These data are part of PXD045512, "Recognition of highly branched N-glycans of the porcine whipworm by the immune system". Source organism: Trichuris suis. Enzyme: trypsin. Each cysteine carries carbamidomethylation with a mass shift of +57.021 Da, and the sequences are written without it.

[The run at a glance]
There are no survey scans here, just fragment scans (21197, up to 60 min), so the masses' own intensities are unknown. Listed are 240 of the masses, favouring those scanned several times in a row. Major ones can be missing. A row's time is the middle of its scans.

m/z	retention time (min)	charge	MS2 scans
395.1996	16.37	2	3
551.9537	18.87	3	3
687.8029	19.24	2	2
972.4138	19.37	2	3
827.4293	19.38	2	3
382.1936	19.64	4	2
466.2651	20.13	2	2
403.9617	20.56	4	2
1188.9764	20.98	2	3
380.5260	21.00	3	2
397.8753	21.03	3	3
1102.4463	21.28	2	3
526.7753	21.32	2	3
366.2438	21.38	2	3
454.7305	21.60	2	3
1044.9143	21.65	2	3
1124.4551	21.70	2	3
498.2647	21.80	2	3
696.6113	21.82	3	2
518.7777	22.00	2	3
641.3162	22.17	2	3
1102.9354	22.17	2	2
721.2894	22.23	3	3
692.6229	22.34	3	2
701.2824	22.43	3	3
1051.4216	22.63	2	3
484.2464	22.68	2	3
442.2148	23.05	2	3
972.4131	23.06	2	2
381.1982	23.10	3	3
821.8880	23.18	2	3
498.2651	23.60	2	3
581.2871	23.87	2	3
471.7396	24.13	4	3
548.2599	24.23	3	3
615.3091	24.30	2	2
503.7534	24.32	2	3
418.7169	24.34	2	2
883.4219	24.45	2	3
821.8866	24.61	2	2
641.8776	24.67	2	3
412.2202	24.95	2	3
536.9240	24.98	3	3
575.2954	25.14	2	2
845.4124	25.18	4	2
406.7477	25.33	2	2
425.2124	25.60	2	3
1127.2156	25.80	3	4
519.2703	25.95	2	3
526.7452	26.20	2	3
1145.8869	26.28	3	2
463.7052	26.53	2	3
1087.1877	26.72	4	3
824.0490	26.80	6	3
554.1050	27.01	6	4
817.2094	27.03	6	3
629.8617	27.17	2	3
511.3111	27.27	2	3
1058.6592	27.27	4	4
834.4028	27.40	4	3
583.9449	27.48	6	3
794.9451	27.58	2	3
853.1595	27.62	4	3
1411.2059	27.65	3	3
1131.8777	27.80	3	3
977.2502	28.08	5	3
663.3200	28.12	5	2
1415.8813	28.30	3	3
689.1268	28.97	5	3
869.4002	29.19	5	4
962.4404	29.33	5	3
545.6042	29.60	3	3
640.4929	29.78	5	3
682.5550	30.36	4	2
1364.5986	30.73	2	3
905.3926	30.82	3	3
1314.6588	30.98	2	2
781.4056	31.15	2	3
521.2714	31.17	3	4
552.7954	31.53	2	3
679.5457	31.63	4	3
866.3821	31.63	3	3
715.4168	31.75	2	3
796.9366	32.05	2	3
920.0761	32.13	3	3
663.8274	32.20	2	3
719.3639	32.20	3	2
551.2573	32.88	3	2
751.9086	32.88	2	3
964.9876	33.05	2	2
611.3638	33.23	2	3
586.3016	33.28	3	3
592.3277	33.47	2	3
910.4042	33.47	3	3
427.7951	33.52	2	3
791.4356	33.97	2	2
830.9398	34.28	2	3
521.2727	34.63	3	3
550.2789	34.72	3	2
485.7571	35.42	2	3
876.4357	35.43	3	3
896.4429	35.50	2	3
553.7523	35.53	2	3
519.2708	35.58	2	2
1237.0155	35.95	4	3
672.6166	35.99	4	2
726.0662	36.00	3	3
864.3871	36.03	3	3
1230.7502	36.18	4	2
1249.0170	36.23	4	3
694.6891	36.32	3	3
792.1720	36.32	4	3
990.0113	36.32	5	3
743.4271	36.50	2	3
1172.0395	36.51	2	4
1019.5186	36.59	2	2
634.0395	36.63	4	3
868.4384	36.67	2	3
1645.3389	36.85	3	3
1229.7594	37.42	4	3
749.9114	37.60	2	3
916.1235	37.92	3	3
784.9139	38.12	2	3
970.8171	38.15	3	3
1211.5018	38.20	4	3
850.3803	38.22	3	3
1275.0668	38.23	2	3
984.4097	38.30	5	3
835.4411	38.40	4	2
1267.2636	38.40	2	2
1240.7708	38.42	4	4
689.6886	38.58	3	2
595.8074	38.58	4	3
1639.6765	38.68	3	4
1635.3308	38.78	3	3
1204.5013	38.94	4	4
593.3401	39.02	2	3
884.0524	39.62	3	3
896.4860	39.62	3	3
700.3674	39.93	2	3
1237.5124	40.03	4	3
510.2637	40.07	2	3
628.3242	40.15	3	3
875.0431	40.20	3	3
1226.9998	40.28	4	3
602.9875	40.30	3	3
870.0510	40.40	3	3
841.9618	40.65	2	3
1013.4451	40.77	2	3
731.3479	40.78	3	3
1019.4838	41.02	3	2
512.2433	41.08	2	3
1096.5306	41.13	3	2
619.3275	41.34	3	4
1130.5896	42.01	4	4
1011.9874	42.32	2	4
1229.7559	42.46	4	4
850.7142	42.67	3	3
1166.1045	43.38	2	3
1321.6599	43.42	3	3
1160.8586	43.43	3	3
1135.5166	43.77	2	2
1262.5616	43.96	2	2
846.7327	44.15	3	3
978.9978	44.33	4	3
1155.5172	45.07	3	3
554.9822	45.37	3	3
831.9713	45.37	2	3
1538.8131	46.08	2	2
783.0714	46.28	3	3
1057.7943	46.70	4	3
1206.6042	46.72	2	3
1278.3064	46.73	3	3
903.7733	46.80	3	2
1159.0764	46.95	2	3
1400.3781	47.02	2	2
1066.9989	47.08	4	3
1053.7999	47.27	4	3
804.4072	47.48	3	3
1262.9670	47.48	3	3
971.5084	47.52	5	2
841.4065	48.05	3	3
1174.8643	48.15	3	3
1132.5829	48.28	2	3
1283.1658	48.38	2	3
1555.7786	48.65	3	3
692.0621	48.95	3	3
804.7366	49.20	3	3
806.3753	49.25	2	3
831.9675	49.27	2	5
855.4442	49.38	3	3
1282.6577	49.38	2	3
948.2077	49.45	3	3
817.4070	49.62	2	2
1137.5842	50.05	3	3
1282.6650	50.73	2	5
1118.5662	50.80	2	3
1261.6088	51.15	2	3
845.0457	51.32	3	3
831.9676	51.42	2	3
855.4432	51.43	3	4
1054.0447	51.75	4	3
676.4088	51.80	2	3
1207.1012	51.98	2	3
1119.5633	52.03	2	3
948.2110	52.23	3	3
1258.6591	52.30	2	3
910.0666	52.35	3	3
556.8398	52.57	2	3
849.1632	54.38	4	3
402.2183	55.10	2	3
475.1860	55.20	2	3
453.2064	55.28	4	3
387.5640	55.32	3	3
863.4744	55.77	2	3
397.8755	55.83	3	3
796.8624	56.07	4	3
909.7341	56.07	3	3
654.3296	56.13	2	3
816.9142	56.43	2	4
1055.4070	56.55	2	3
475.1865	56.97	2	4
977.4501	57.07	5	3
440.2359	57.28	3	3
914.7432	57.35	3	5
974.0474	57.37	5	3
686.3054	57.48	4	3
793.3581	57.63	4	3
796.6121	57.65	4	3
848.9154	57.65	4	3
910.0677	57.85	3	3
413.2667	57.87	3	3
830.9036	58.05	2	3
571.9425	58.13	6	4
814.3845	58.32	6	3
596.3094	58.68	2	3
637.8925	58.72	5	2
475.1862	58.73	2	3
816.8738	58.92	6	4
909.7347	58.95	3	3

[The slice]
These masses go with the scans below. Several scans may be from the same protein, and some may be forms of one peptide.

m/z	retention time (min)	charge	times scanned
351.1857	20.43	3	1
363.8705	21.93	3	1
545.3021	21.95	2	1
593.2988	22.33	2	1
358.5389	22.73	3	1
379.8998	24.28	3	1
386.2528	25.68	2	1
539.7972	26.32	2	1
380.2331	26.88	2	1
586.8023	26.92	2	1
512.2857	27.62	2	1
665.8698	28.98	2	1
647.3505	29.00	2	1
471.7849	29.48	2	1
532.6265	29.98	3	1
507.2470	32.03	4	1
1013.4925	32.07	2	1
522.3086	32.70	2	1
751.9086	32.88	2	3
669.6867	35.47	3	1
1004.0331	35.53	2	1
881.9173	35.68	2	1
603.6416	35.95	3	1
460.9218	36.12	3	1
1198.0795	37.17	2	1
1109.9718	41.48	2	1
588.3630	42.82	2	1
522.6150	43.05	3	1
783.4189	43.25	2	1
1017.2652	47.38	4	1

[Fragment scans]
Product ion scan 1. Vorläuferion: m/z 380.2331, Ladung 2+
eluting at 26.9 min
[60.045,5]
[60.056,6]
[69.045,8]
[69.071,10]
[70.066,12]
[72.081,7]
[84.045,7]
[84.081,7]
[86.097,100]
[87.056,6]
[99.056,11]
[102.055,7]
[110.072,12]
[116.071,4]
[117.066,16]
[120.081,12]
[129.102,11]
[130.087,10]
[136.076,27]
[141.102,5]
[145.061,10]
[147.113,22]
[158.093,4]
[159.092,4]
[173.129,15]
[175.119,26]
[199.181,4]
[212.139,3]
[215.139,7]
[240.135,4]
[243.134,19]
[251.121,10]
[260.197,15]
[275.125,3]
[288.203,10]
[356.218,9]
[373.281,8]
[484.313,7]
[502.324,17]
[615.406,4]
Candidate peptides:
1) GSIELLK	high
Protein: Enoyl reductase (ER) domain-containing protein (M513_08999, A0A085LYW4)
Marked peaks:
147.113: y1
260.197: y2
373.281: y3
502.324: y4
615.406: y5
145.061: b2
129.102: y1-H2O
130.087: y1-NH3
484.313: y4-H2O
240.135: b3-H2O
117.066: a2
215.139: int(IE-CO)
243.134: int(IE)
356.218: int(IEL)
60.045: immonium S
84.045: immonium E-H2O
84.081: immonium K-NH3
86.097: immonium L/I
102.055: immonium E

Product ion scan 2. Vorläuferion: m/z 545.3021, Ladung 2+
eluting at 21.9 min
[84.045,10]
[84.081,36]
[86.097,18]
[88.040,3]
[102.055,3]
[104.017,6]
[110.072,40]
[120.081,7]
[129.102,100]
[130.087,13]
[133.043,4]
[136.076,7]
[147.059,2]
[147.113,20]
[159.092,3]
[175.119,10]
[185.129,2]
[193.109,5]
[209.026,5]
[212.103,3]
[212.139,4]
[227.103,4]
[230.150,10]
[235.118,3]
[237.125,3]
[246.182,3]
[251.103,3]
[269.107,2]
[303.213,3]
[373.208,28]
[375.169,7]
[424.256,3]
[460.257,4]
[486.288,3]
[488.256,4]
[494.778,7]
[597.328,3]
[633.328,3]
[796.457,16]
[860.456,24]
Candidate peptides:
1) TKGGIM[Oxidation]IPEK	very high
Protein: 10 kDa heat shock protein, mitochondrial (M513_08263, A0A085NHG0)
Marked peaks:
147.113: y1
373.208: y3
486.288: y4
633.328: y5
860.456: y8
494.778: y9²⁺
230.150: b2
129.102: y1-H2O
130.087: y1-NH3
796.457: y8-CH4SO
212.139: b2-H2O
375.169: int(GGIM[Oxidation])
84.045: immonium E-H2O
84.081: immonium K-NH3
86.097: immonium L/I
102.055: immonium E

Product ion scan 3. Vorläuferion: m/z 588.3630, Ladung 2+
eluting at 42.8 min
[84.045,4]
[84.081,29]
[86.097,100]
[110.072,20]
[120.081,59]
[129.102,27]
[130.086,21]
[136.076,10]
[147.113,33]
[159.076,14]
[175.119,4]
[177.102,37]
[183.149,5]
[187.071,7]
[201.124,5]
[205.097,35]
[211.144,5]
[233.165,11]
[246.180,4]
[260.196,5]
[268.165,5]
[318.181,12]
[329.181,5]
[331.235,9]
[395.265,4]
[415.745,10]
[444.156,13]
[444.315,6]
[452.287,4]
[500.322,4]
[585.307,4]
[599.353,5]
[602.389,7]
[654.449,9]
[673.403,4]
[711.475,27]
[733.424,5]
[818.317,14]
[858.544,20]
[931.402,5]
Candidate peptides:
1) GFLFGPLIALK	very high
Protein: adenine phosphoribosyltransferase (M513_03206, A0A085MFT6)
Marked peaks:
147.113: y1
260.196: y2
331.235: y3
444.315: y4
654.449: y6
711.475: y7
858.544: y8
205.097: b2
318.181: b3
129.102: y1-H2O
130.086: y1-NH3
177.102: a2
183.149: int(PL-CO)
211.144: int(PL)
268.165: int(GPL)
395.265: int(PLIA)
84.081: immonium K-NH3
86.097: immonium L/I
120.081: immonium F

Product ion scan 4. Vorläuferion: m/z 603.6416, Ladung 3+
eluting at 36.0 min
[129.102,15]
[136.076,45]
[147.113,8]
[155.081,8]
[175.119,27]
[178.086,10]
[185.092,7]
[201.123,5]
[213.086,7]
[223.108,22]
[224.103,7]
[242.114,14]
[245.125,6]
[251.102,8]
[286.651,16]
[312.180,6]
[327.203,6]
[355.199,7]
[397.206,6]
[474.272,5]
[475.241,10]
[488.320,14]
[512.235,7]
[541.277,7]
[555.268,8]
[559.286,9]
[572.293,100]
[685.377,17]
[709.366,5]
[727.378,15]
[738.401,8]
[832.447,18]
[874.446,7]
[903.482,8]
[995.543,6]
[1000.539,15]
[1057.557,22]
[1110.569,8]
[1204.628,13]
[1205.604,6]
Candidate peptides:
1) YSPGSLFGPAFLPYHR	very high
Protein: Apple domain-containing protein (M513_05625, A0A085M8H3)
Marked peaks:
175.119: y1
312.180: y2
475.241: y3
572.293: y4
286.651: y4²⁺
685.377: y5
832.447: y6
903.482: y7
1000.539: y8
1057.557: y9
1204.628: y10
251.102: b2
555.268: y4-NH3
223.108: a2
155.081: int(PG)
185.092: int(SP)
201.123: int(SL)
224.103: int(SPG-H2O)
242.114: int(SPG)
355.199: int(PGSL)
559.286: int(PGSLFG)
136.076: immonium Y

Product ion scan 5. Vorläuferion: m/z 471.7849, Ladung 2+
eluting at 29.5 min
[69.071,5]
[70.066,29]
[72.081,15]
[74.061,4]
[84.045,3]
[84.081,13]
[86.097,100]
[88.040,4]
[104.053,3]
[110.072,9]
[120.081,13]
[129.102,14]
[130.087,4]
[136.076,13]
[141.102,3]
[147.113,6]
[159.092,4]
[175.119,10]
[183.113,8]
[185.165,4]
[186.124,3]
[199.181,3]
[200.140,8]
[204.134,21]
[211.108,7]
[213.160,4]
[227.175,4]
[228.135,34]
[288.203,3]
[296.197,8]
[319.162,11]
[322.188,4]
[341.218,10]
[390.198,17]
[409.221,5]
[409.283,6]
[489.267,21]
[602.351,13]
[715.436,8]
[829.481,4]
Candidate peptides:
1) INLLVADGK	very high
Protein: Enoyl reductase (ER) domain-containing protein (M513_08999, A0A085LYW4)
Marked peaks:
147.113: y1
204.134: y2
319.162: y3
390.198: y4
489.267: y5
602.351: y6
715.436: y7
829.481: y8
228.135: b2
341.218: b3
129.102: y1-H2O
130.087: y1-NH3
186.124: y2-H2O
211.108: b2-NH3
200.140: a2
185.165: int(LV-CO)
199.181: int(LL-CO)
213.160: int(LV)
227.175: int(LL)
72.081: immonium V
84.081: immonium K-NH3
86.097: immonium L/I
88.040: immonium D

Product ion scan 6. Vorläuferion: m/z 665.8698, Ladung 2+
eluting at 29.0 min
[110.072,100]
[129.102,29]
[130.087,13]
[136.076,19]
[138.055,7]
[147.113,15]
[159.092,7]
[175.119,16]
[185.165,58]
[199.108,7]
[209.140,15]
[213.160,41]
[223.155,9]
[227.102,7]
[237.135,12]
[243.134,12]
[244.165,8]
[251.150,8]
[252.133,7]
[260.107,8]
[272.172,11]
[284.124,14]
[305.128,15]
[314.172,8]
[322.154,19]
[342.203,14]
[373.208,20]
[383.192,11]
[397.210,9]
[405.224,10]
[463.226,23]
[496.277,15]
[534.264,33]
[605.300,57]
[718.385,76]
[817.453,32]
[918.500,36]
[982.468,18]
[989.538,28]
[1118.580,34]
Candidate peptides:
1) VLEATVLAAGSGSR	very high
Protein: 10 kDa heat shock protein, mitochondrial (M513_08263, A0A085NHG0)
Marked peaks:
175.119: y1
463.226: y5
534.264: y6
605.300: y7
718.385: y8
817.453: y9
918.500: y10
989.538: y11
1118.580: y12
213.160: b2
342.203: b3
496.277: b5-H2O
185.165: a2
243.134: int(LE)
314.172: int(LEA)

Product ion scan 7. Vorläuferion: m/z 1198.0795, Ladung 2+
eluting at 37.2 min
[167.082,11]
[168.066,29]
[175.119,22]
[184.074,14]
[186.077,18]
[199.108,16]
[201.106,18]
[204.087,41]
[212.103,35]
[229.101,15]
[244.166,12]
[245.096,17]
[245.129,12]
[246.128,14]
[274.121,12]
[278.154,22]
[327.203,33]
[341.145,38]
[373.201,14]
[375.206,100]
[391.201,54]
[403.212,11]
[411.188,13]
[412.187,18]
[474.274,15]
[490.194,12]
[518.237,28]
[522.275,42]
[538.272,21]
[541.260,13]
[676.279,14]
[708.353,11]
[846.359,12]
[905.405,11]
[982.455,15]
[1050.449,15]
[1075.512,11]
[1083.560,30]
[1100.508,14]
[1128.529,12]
Candidate peptides: no reliable match

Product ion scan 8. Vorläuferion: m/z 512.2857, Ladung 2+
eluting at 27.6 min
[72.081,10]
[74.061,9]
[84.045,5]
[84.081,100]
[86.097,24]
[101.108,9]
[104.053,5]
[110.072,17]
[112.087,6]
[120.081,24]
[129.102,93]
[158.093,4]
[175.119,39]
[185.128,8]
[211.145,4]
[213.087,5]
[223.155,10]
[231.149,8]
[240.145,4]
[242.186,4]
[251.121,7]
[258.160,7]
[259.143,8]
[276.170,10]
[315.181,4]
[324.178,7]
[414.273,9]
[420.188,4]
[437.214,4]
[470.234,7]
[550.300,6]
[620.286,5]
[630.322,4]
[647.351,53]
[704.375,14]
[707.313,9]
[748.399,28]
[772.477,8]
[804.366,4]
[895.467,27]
Candidate peptides:
1) KFTPLFDR	very high
Protein: 10 kDa heat shock protein, mitochondrial (M513_08263, A0A085NHG0)
Marked peaks:
175.119: y1
437.214: y3
550.300: y4
647.351: y5
324.178: y5²⁺
748.399: y6
895.467: y7
276.170: b2
158.093: y1-NH3
420.188: y3-NH3
630.322: y5-NH3
258.160: b2-H2O
259.143: b2-NH3
101.108: a1
211.145: int(PL)
74.061: immonium T
84.081: immonium K-NH3
86.097: immonium L/I
112.087: immonium R-NH3
120.081: immonium F

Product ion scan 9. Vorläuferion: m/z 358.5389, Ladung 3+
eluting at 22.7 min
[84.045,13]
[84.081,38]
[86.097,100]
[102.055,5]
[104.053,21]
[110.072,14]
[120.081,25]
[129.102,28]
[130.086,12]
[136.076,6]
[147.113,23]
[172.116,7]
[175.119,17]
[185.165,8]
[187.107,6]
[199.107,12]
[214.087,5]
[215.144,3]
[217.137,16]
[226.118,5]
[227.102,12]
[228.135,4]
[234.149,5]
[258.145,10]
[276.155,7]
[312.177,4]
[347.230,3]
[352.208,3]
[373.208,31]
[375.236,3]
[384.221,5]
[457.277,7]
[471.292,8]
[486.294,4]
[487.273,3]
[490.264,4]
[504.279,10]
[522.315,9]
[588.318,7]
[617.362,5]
Relative to scan 2, the neutral mass is about 15.99 Da lighter. Shared peaks include scan 2's y1, y3 and y4.
Candidate peptides:
1) TKGGIMIPEK	very high
Protein: 10 kDa heat shock protein, mitochondrial (M513_08263, A0A085NHG0)
Marked peaks:
147.113: y1
276.155: y2
373.208: y3
187.107: y3²⁺
486.294: y4
457.277: b5
588.318: b6
129.102: y1-H2O
130.086: y1-NH3
258.145: y2-H2O
199.107: int(PE-CO)
227.102: int(PE)
228.135: int(GGI)
84.045: immonium E-H2O
84.081: immonium K-NH3
86.097: immonium L/I
102.055: immonium E
104.053: immonium M

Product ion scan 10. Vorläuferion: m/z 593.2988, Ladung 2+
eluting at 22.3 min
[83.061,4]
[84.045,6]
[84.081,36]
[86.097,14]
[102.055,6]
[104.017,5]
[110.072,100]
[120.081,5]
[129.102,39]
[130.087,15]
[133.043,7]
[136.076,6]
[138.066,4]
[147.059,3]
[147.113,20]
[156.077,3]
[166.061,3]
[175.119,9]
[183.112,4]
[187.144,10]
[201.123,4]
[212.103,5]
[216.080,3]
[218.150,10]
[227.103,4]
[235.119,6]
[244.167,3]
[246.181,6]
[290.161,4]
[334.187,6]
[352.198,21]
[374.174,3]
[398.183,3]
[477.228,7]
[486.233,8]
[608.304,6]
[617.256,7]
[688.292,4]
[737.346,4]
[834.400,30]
Candidate peptides:
1) TLHPEFNEAK	very high
Protein: Apple domain-containing protein (M513_05625, A0A085M8H3)
Marked peaks:
147.113: y1
218.150: y2
608.304: y5
737.346: y6
834.400: y7
486.233: y8²⁺
352.198: b3
129.102: y1-H2O
130.087: y1-NH3
201.123: y2-NH3
477.228: y8-H2O²⁺
334.187: b3-H2O
187.144: a2
227.103: int(PE)
235.119: int(HP)
374.174: int(PEF)
617.256: int(PEFNE)
688.292: int(PEFNEA)
84.045: immonium E-H2O
84.081: immonium K-NH3
86.097: immonium L/I
102.055: immonium E
110.072: immonium H
120.081: immonium F

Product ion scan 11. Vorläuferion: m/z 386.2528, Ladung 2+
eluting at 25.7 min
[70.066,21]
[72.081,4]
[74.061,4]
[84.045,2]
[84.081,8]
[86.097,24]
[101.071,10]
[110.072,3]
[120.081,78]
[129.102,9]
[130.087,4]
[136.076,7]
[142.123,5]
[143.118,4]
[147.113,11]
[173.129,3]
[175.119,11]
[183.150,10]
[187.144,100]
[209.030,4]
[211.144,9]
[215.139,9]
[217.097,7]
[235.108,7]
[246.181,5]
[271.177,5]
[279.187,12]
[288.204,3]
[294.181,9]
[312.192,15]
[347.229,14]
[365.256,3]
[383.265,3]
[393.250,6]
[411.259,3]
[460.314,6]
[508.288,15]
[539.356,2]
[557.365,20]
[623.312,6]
Candidate peptides:
1) TIPLTVK	very high
Protein: 10 kDa heat shock protein, mitochondrial (M513_08263, A0A085NHG0)
Marked peaks:
147.113: y1
246.181: y2
347.229: y3
460.314: y4
557.365: y5
279.187: y5²⁺
215.139: b2
312.192: b3
129.102: y1-H2O
130.087: y1-NH3
539.356: y5-H2O
294.181: b3-H2O
74.061: a1
187.144: a2
183.150: int(IP-CO)
211.144: int(IP)
411.259: int(PLTV)
70.066: immonium P
72.081: immonium V
84.081: immonium K-NH3
86.097: immonium L/I

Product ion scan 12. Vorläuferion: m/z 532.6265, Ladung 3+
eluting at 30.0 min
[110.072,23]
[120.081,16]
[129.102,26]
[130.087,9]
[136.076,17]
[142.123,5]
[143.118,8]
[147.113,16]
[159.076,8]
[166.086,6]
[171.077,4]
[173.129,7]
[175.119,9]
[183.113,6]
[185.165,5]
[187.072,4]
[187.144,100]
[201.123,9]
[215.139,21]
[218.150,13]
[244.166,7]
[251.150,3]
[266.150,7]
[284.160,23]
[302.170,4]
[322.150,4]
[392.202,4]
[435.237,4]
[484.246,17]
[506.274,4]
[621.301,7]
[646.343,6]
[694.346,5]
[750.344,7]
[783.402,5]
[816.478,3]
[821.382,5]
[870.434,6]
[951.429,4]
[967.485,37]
Candidate peptides:
1) TIISTLPSHIADEAK	very high
Protein: Letm1 RBD domain-containing protein (M513_07082, A0A085M4F4)
Marked peaks:
147.113: y1
218.150: y2
646.343: y6
783.402: y7
392.202: y7²⁺
870.434: y8
967.485: y9
484.246: y9²⁺
215.139: b2
129.102: y1-H2O
130.087: y1-NH3
201.123: y2-NH3
187.144: a2
159.076: int(AD-CO)
187.072: int(AD)
251.150: int(HI)
284.160: int(IST-H2O)
302.170: int(IST)
322.150: int(PSH)
435.237: int(LPSH)
506.274: int(PSHIA)
621.301: int(PSHIAD)
110.072: immonium H

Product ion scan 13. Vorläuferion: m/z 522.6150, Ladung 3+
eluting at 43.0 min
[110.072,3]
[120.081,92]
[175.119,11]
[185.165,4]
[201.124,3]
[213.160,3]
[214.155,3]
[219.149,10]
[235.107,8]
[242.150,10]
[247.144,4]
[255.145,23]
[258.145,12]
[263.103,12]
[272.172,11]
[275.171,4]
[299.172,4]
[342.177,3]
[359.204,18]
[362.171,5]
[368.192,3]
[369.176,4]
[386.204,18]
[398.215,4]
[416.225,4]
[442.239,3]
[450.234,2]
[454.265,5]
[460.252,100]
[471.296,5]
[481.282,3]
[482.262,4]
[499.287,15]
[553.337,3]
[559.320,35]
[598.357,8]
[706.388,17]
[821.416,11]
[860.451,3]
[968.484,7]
Candidate peptides:
1) SGLQIVFDFVTSPR	very high
Protein: Enoyl reductase (ER) domain-containing protein (M513_08999, A0A085LYW4)
Marked peaks:
175.119: y1
272.172: y2
359.204: y3
460.252: y4
559.320: y5
706.388: y6
821.416: y7
968.484: y8
258.145: b3
386.204: b4
499.287: b5
598.357: b6
860.451: b8
255.145: y2-NH3
342.177: y3-NH3
442.239: y4-H2O
368.192: b4-H2O
369.176: b4-NH3
481.282: b5-H2O
482.262: b5-NH3
471.296: a5
185.165: int(IV-CO)
201.124: int(VT)
213.160: int(IV)
214.155: int(LQ-CO)
219.149: int(VF-CO)
235.107: int(FD-CO)
242.150: int(LQ)
247.144: int(VF)
263.103: int(FD)
299.172: int(GLQ)
362.171: int(VFD)
120.081: immonium F

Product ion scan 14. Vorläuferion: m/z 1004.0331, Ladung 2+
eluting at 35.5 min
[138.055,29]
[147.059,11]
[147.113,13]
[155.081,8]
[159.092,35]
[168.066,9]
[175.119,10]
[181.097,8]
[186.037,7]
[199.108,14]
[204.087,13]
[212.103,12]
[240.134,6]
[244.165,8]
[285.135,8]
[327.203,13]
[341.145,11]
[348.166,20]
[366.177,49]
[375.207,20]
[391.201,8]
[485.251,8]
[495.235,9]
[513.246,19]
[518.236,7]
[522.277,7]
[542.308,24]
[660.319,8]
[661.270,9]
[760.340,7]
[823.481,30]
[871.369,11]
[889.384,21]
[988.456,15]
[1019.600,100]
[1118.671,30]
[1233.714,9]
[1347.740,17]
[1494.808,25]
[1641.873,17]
Candidate peptides:
1) EVHFFNDVPVPAIPAAGAR	high
Protein: Enoyl reductase (ER) domain-containing protein (M513_08999, A0A085LYW4)
Marked peaks:
175.119: y1
542.308: y6
823.481: y9
1019.600: y11
1118.671: y12
1347.740: y14
1494.808: y15
1641.873: y16
366.177: b3
513.246: b4
660.319: b5
889.384: b7
988.456: b8
348.166: b3-H2O
495.235: b4-H2O
871.369: b7-H2O
485.251: a4
240.134: int(PAA)
285.135: int(HF)

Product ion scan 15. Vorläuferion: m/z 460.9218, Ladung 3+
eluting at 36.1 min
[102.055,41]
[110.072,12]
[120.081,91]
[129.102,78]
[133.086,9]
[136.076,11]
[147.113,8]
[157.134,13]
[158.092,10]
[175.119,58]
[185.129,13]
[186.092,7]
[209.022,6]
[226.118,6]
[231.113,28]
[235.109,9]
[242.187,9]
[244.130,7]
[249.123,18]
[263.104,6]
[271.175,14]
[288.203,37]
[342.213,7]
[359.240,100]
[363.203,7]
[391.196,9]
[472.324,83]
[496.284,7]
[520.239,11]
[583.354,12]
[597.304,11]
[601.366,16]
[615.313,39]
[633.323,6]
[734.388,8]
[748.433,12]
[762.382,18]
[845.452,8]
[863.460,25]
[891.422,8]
Candidate peptides:
1) EFLKDFELALR	very high
Protein: Apple domain-containing protein (M513_05625, A0A085M8H3)
Marked peaks:
175.119: y1
288.203: y2
359.240: y3
472.324: y4
601.366: y5
748.433: y6
863.460: y7
496.284: y8²⁺
633.323: b5
158.092: y1-NH3
271.175: y2-NH3
342.213: y3-NH3
583.354: y5-H2O
845.452: y7-H2O
615.313: b5-H2O
762.382: b6-H2O
891.422: b7-H2O
102.055: a1
249.123: a2
157.134: int(LA-CO)
185.129: int(LA)
235.109: int(DF-CO)
242.187: int(LK)
244.130: int(KD)
263.104: int(DF)
391.196: int(KDF)
520.239: int(KDFE)
120.081: immonium F

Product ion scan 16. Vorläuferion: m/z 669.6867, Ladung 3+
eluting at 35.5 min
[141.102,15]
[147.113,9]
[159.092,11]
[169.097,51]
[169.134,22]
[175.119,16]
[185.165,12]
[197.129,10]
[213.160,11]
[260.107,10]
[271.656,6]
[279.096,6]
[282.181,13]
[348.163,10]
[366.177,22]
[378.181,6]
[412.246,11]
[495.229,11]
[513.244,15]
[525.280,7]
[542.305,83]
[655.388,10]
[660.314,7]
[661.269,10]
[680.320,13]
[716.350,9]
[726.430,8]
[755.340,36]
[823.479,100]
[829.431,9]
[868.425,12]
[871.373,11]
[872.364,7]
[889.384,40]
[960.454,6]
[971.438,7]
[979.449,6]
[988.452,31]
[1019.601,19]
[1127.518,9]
Same neutral mass as scan 14, at another charge and at about the same time. Shared peaks include that scan's b4, b5, b7, b8, y1, y6, y9 and y11.
Candidate peptides:
1) EVHFFNDVPVPAIPAAGAR	very high
Protein: Enoyl reductase (ER) domain-containing protein (M513_08999, A0A085LYW4)
Marked peaks:
175.119: y1
542.305: y6
271.656: y6²⁺
655.388: y7
726.430: y8
823.479: y9
412.246: y9²⁺
1019.601: y11
366.177: b3
513.244: b4
660.314: b5
889.384: b7
988.452: b8
525.280: y6-NH3
348.163: b3-H2O
871.373: b7-H2O
872.364: b7-NH3
960.454: a8
141.102: int(PA-CO)
169.097: int(PA)
169.134: int(VP-CO)
197.129: int(VP)
282.181: int(PAI)

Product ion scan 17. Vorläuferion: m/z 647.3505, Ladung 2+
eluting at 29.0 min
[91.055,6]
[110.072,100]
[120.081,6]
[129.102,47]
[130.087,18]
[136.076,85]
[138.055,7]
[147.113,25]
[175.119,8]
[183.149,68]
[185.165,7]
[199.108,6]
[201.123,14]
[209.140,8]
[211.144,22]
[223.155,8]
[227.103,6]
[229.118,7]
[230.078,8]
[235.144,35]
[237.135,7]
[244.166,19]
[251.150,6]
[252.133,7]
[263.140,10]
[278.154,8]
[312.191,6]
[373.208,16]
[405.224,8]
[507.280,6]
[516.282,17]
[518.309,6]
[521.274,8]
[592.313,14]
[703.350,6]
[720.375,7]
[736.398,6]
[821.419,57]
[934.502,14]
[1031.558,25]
Candidate peptides:
1) VYPITQAGSVMK	very high
Protein: Enoyl reductase (ER) domain-containing protein (M513_08999, A0A085LYW4)
Marked peaks:
147.113: y1
278.154: y2
521.274: y5
592.313: y6
720.375: y7
821.419: y8
934.502: y9
1031.558: y10
516.282: y10²⁺
263.140: b2
129.102: y1-H2O
130.087: y1-NH3
703.350: y7-NH3
507.280: y10-H2O²⁺
235.144: a2
183.149: int(PI-CO)
211.144: int(PI)
312.191: int(PIT)
136.076: immonium Y

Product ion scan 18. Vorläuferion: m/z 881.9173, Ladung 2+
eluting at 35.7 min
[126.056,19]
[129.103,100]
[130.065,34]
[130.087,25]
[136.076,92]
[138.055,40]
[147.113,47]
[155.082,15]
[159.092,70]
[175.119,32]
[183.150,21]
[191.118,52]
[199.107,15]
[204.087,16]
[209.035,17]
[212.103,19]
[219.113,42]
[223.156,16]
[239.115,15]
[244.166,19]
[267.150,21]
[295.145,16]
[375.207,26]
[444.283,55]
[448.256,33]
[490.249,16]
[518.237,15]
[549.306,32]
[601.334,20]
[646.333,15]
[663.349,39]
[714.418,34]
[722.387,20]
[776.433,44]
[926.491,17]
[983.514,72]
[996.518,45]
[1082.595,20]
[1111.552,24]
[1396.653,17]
Candidate peptides:
1) AFFGNNDGYLNTGPFK picked at isotope +1	very high
Protein: Apple domain-containing protein (M513_05625, A0A085M8H3)
Marked peaks:
147.113: y1
448.256: y4
549.306: y5
663.349: y6
776.433: y7
996.518: y9
1111.552: y10
1396.653: y13
219.113: b2
129.103: y1-H2O
130.087: y1-NH3
490.249: y9-NH3²⁺
191.118: a2
136.076: immonium Y

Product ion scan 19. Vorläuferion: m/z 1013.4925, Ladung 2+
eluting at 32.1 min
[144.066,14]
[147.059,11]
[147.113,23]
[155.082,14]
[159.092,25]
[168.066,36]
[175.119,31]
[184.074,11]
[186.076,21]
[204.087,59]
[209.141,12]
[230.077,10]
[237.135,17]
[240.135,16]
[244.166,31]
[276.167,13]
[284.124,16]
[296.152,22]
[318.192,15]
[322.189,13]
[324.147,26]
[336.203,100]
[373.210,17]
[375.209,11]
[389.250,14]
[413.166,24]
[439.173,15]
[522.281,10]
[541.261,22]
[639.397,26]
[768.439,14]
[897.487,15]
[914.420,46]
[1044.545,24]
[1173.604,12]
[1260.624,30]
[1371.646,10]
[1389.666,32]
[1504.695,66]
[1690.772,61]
Candidate peptides:
1) VVHWDESEFEEHLITR	high
Protein: Enoyl reductase (ER) domain-containing protein (M513_08999, A0A085LYW4)
Marked peaks:
175.119: y1
276.167: y2
389.250: y3
639.397: y5
768.439: y6
897.487: y7
1044.545: y8
1173.604: y9
1260.624: y10
1389.666: y11
1504.695: y12
1690.772: y13
914.420: y14²⁺
336.203: b3
522.281: b4
1371.646: y11-H2O
318.192: b3-H2O
209.141: int(VH-CO)
237.135: int(VH)
296.152: int(HW-CO)
324.147: int(HW)
439.173: int(HWD)
159.092: immonium W

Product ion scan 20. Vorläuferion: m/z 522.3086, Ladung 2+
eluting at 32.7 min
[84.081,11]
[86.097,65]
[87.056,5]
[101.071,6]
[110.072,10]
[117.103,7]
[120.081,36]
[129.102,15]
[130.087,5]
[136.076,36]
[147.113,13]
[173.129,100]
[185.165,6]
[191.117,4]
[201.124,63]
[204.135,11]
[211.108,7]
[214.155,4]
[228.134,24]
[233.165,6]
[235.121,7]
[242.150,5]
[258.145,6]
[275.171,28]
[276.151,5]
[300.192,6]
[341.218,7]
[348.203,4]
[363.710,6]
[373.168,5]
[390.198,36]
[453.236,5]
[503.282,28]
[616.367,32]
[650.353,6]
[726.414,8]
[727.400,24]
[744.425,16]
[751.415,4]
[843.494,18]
Candidate peptides:
1) SLVQLIDAGK	very high
Protein: Enoyl reductase (ER) domain-containing protein (M513_08999, A0A085LYW4)
Marked peaks:
147.113: y1
204.135: y2
275.171: y3
390.198: y4
503.282: y5
616.367: y6
744.425: y7
843.494: y8
201.124: b2
300.192: b3
129.102: y1-H2O
130.087: y1-NH3
258.145: y3-NH3
373.168: y4-NH3
726.414: y7-H2O
727.400: y7-NH3
363.710: y7-H2O²⁺
173.129: a2
214.155: int(QL-CO)
228.134: int(VQ)
242.150: int(QL)
341.218: int(LVQ)
84.081: immonium K-NH3
86.097: immonium L/I
101.071: immonium Q

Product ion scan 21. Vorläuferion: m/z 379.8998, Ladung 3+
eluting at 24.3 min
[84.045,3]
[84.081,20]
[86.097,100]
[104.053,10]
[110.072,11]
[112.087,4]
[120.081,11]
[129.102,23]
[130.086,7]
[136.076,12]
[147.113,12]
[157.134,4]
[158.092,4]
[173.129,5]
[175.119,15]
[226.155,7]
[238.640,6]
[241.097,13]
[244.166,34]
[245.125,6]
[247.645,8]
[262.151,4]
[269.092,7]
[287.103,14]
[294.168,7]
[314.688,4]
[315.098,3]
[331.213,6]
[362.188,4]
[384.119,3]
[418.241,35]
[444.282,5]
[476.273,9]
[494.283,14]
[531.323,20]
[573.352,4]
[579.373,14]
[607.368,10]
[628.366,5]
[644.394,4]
Candidate peptides:
1) RHLSIIGVSR	very high
Protein: Enoyl reductase (ER) domain-containing protein (M513_08999, A0A085LYW4)
Marked peaks:
175.119: y1
262.151: y2
418.241: y4
531.323: y5
294.168: b2
494.283: b4
247.645: b4²⁺
607.368: b5
158.092: y1-NH3
245.125: y2-NH3
476.273: b4-H2O
238.640: b4-H2O²⁺
579.373: a5
86.097: immonium L/I
110.072: immonium H
112.087: immonium R-NH3

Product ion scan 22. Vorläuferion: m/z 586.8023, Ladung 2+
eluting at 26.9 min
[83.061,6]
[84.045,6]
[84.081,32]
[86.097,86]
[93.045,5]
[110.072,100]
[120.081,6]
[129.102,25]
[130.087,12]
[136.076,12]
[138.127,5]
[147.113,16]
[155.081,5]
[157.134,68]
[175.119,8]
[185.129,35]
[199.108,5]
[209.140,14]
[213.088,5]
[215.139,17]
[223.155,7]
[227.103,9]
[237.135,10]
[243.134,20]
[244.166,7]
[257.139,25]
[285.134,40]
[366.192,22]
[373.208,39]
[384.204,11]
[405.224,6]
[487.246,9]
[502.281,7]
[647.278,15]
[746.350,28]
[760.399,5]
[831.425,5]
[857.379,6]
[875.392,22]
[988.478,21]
Candidate peptides:
1) AILEVCNPEK	very high
Protein: Enoyl reductase (ER) domain-containing protein (M513_08999, A0A085LYW4)
Marked peaks:
147.113: y1
373.208: y3
487.246: y4
647.278: y5
746.350: y6
875.392: y7
988.478: y8
185.129: b2
129.102: y1-H2O
130.087: y1-NH3
857.379: y7-H2O
157.134: a2
199.108: int(PE-CO)
215.139: int(LE-CO)
227.103: int(PE)
243.134: int(LE)
84.045: immonium E-H2O
84.081: immonium K-NH3
86.097: immonium L/I

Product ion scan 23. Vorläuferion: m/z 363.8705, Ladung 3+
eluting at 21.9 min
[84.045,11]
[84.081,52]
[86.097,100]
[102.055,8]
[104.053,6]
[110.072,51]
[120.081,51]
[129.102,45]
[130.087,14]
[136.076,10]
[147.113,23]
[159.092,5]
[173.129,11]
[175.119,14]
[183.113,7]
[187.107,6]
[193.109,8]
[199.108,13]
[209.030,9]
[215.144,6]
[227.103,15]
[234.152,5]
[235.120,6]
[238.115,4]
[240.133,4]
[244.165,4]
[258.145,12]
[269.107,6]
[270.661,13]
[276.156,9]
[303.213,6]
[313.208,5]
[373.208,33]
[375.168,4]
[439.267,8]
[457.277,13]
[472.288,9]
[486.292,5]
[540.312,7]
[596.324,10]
The same neutral mass as scan 2, at another charge and at about the same time. Shared peaks include scan 2's y1, y3 and y4.
Candidate peptides:
1) TKGGIM[Oxidation]IPEK	very high
Protein: 10 kDa heat shock protein, mitochondrial (M513_08263, A0A085NHG0)
Marked peaks:
147.113: y1
276.156: y2
373.208: y3
187.107: y3²⁺
486.292: y4
457.277: b5
129.102: y1-H2O
130.087: y1-NH3
258.145: y2-H2O
439.267: b5-H2O
540.312: b6-CH4SO
375.168: int(GGIM[Oxidation])
84.045: immonium E-H2O
84.081: immonium K-NH3
86.097: immonium L/I
102.055: immonium E
104.053: immonium M

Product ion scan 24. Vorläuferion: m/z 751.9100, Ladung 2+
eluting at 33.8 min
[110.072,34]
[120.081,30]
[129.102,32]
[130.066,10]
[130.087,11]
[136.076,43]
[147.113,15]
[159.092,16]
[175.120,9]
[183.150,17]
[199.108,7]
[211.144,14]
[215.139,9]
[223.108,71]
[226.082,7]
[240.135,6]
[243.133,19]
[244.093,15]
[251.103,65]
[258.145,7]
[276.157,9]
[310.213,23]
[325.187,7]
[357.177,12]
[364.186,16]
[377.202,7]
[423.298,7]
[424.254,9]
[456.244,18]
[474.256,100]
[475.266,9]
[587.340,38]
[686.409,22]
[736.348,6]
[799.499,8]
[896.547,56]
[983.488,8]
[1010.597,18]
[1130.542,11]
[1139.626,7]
Candidate peptides:
1) SYLENPIVLPTEK	very high
Protein: Reticulon-like protein (M514_22603, A0A085N6X7)
Marked peaks:
147.113: y1
276.157: y2
377.202: y3
474.256: y4
587.340: y5
686.409: y6
799.499: y7
896.547: y8
1010.597: y9
1139.626: y10
251.103: b2
364.186: b3
129.102: y1-H2O
130.087: y1-NH3
258.145: y2-H2O
456.244: y4-H2O
223.108: a2
183.150: int(PI-CO)
199.108: int(PT)
211.144: int(PI)
215.139: int(LE-CO)
226.082: int(EN-H2O)
243.133: int(LE)
244.093: int(EN)
310.213: int(PIV)
325.187: int(NPI)
357.177: int(LEN)
423.298: int(PIVL)
424.254: int(NPIV)
136.076: immonium Y

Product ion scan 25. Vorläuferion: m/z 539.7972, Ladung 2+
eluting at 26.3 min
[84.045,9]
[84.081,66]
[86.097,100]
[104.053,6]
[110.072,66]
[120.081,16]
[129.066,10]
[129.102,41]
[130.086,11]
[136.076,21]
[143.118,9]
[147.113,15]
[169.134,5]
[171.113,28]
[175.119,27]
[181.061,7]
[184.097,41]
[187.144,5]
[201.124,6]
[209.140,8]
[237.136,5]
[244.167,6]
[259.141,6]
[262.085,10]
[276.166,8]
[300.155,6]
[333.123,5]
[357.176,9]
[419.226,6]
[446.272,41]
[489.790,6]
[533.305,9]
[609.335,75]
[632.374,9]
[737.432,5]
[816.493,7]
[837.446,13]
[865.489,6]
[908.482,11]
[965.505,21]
Candidate peptides:
1) LGAEVGYTIR	very high
Protein: RNA helicase (M513_11611, A0A085NS96)
Marked peaks:
175.119: y1
609.335: y5
837.446: y7
419.226: y7²⁺
908.482: y8
965.505: y9
171.113: b2
143.118: a2
129.066: int(GA)
300.155: int(AEV)
357.176: int(GAEV)
84.045: immonium E-H2O
86.097: immonium L/I
136.076: immonium Y

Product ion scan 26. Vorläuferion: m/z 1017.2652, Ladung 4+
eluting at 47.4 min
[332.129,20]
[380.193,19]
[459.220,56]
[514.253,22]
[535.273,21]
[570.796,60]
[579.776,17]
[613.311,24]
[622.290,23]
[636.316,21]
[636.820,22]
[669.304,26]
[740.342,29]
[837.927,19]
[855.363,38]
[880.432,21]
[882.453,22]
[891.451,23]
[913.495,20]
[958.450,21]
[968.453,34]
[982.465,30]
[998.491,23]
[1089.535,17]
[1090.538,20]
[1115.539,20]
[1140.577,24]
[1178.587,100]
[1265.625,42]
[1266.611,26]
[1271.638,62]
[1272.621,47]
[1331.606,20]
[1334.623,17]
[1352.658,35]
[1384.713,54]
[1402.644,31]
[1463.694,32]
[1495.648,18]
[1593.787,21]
Candidate peptides:
1) IPVSFSMHVAAMLPAGATWAYSAILQSSPIIDAFCQSK	high
Protein: Enoyl reductase (ER) domain-containing protein (M513_08999, A0A085LYW4)
Marked peaks:
669.304: y5
740.342: y6
855.363: y7
968.453: y8
1178.587: y10
1265.625: y11
1352.658: y12
1593.787: y14
535.273: b10²⁺
1140.577: b11
570.796: b11²⁺
1271.638: b12
636.316: b12²⁺
1384.713: b13
891.451: b18²⁺
1334.623: y12-H2O
1463.694: y13-NH3
882.453: b18-H2O²⁺
636.820: b12²⁺+i

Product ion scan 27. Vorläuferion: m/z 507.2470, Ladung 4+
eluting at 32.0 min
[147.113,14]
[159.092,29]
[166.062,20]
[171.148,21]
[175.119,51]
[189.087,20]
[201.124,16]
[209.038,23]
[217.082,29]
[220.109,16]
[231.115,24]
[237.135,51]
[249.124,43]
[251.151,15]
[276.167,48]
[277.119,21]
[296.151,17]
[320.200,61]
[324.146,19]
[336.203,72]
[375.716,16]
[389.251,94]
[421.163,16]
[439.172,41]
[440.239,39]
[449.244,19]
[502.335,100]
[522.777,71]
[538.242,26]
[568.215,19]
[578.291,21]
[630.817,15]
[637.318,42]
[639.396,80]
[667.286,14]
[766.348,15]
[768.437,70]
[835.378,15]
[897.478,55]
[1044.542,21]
Same neutral mass as scan 19, at another charge and at about the same time. The peaks in common include that scan's b3, y1, y2, y3, y5, y6, y7 and y8.
Candidate peptides:
1) VVHWDESEFEEHLITR	high
Protein: Enoyl reductase (ER) domain-containing protein (M513_08999, A0A085LYW4)
Marked peaks:
175.119: y1
276.167: y2
389.251: y3
502.335: y4
639.396: y5
320.200: y5²⁺
768.437: y6
897.478: y7
449.244: y7²⁺
1044.542: y8
522.777: y8²⁺
630.817: y10²⁺
336.203: b3
766.348: b6
375.716: y6-H2O²⁺
440.239: y7-H2O²⁺
578.291: y9-H2O²⁺
835.378: b7-H2O
171.148: a2
189.087: int(ES-CO)
217.082: int(ES)
237.135: int(VH)
249.124: int(EF-CO)
251.151: int(HL)
277.119: int(EF)
296.151: int(HW-CO)
324.146: int(HW)
439.172: int(HWD)
538.242: int(VHWD)
568.215: int(HWDE)
159.092: immonium W

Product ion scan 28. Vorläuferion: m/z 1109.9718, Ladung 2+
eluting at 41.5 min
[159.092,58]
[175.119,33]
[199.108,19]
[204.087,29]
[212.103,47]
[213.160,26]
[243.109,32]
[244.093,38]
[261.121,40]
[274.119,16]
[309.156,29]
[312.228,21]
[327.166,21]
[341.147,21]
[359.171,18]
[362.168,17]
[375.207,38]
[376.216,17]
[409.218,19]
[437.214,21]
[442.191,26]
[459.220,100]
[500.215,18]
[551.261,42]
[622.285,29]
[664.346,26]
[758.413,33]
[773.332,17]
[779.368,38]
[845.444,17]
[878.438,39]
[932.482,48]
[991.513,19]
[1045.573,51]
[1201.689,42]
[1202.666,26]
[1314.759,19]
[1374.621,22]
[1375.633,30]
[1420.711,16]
Candidate peptides: no peptide assigned

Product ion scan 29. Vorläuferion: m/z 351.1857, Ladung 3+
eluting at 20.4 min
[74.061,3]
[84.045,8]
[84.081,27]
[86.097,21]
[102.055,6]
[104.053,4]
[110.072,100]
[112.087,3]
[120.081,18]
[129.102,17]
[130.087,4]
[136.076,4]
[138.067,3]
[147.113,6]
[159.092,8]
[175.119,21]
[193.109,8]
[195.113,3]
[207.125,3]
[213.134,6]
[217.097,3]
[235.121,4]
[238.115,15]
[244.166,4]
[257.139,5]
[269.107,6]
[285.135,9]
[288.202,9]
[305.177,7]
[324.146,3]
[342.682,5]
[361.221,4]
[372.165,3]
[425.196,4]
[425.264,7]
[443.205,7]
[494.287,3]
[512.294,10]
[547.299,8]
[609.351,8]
Candidate peptides:
1) HFSAPSHIR	very high
Protein: KOW domain-containing protein (M513_11129, A0A085N172)
Marked peaks:
175.119: y1
288.202: y2
425.264: y3
213.134: y3²⁺
512.294: y4
609.351: y5
305.177: y5²⁺
285.135: b2
372.165: b3
443.205: b4
494.287: y4-H2O
425.196: b4-H2O
257.139: a2
86.097: immonium L/I
110.072: immonium H
112.087: immonium R-NH3
120.081: immonium F

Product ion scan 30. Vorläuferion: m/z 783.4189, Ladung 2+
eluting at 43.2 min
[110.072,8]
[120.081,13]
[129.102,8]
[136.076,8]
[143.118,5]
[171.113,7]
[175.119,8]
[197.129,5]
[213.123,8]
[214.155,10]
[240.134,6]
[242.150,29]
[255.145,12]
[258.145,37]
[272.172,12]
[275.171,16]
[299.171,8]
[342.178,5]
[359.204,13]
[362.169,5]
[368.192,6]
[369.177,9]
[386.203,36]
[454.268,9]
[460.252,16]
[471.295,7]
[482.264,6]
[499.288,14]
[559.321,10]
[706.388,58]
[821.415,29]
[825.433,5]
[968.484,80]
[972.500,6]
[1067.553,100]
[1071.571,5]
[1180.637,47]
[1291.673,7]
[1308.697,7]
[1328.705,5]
The same neutral mass as scan 13, at another charge and at about the same time. The peaks in common include scan 13's y1, y2, y3, y4, y5, y6, y7 and y8.
Candidate peptides:
1) SGLQIVFDFVTSPR	very high
Protein: Enoyl reductase (ER) domain-containing protein (M513_08999, A0A085LYW4)
Marked peaks:
175.119: y1
272.172: y2
359.204: y3
460.252: y4
559.321: y5
706.388: y6
821.415: y7
968.484: y8
1067.553: y9
1180.637: y10
1308.697: y11
258.145: b3
386.203: b4
499.288: b5
255.145: y2-NH3
342.178: y3-NH3
1291.673: y11-NH3
240.134: b3-H2O
368.192: b4-H2O
369.177: b4-NH3
482.264: b5-NH3
471.295: a5
143.118: int(GL-CO)
171.113: int(GL)
214.155: int(LQ-CO)
242.150: int(LQ)
299.171: int(GLQ)
362.169: int(VFD)
120.081: immonium F

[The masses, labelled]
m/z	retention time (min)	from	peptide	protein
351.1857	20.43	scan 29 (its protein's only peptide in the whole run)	HFSAPSHIR	KOW domain-containing protein (A0A085N172) (rests on one peptide)
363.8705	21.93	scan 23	TKGGIM[Oxidation]IPEK	10 kDa heat shock protein, mitochondrial (A0A085NHG0)
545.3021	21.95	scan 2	TKGGIM[Oxidation]IPEK	10 kDa heat shock protein, mitochondrial (A0A085NHG0)
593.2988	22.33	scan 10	TLHPEFNEAK	Apple domain-containing protein (A0A085M8H3)
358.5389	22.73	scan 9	TKGGIMIPEK	10 kDa heat shock protein, mitochondrial (A0A085NHG0)
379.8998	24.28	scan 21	RHLSIIGVSR	Enoyl reductase (ER) domain-containing protein (A0A085LYW4)
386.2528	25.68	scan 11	TIPLTVK	10 kDa heat shock protein, mitochondrial (A0A085NHG0)
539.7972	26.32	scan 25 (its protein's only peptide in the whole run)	LGAEVGYTIR	RNA helicase (A0A085NS96) (rests on one peptide)
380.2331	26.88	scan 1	GSIELLK	Enoyl reductase (ER) domain-containing protein (A0A085LYW4)
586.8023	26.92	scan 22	AILEVCNPEK	Enoyl reductase (ER) domain-containing protein (A0A085LYW4)
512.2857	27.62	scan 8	KFTPLFDR	10 kDa heat shock protein, mitochondrial (A0A085NHG0)
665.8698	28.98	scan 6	VLEATVLAAGSGSR	10 kDa heat shock protein, mitochondrial (A0A085NHG0)
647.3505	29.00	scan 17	VYPITQAGSVMK	Enoyl reductase (ER) domain-containing protein (A0A085LYW4)
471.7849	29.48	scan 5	INLLVADGK	Enoyl reductase (ER) domain-containing protein (A0A085LYW4)
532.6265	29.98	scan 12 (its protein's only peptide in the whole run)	TIISTLPSHIADEAK	Letm1 RBD domain-containing protein (A0A085M4F4) (rests on one peptide)
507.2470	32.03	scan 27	VVHWDESEFEEHLITR	Enoyl reductase (ER) domain-containing protein (A0A085LYW4)
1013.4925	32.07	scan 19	VVHWDESEFEEHLITR	Enoyl reductase (ER) domain-containing protein (A0A085LYW4)
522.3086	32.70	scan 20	SLVQLIDAGK	Enoyl reductase (ER) domain-containing protein (A0A085LYW4)
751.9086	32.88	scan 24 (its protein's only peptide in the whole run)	SYLENPIVLPTEK	Reticulon-like protein (A0A085N6X7) (rests on one peptide)
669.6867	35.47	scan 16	EVHFFNDVPVPAIPAAGAR	Enoyl reductase (ER) domain-containing protein (A0A085LYW4)
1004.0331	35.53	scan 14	EVHFFNDVPVPAIPAAGAR	Enoyl reductase (ER) domain-containing protein (A0A085LYW4)
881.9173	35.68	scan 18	AFFGNNDGYLNTGPFK picked at isotope +1	Apple domain-containing protein (A0A085M8H3)
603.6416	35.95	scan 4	YSPGSLFGPAFLPYHR	Apple domain-containing protein (A0A085M8H3)
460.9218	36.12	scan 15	EFLKDFELALR	Apple domain-containing protein (A0A085M8H3)
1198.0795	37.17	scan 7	no label	-
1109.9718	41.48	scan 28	no label	-
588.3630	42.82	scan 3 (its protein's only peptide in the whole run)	GFLFGPLIALK	adenine phosphoribosyltransferase (A0A085MFT6) (rests on one peptide)
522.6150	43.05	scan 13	SGLQIVFDFVTSPR	Enoyl reductase (ER) domain-containing protein (A0A085LYW4)
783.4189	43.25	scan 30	SGLQIVFDFVTSPR	Enoyl reductase (ER) domain-containing protein (A0A085LYW4)
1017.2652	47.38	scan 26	IPVSFSMHVAAMLPAGATWAYSAILQSSPIIDAFCQSK	Enoyl reductase (ER) domain-containing protein (A0A085LYW4)

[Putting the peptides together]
- Scans 1, 5, 13, 14, 16, 17, 19, 20, 21, 22, 26, 27 and 30: 10 peptides of Enoyl reductase (ER) domain-containing protein (M513_08999, A0A085LYW4). These scans cover residues 30-48, 138-175, 208-216, 231-246, 253-266, 301-327, 335-346 and 357-366 of its 385 residues.
- Scans 2, 6, 8, 9, 11 and 23: 4 peptides of 10 kDa heat shock protein, mitochondrial (M513_08263, A0A085NHG0). These scans cover residues 17-24, 36-45, 50-63 and 69-75 of its 111 residues.
- Scans 4, 10, 15 and 18: 4 peptides of Apple domain-containing protein (M513_05625, A0A085M8H3). These scans cover residues 170-196, 227-242 and 246-255 of its 784 residues.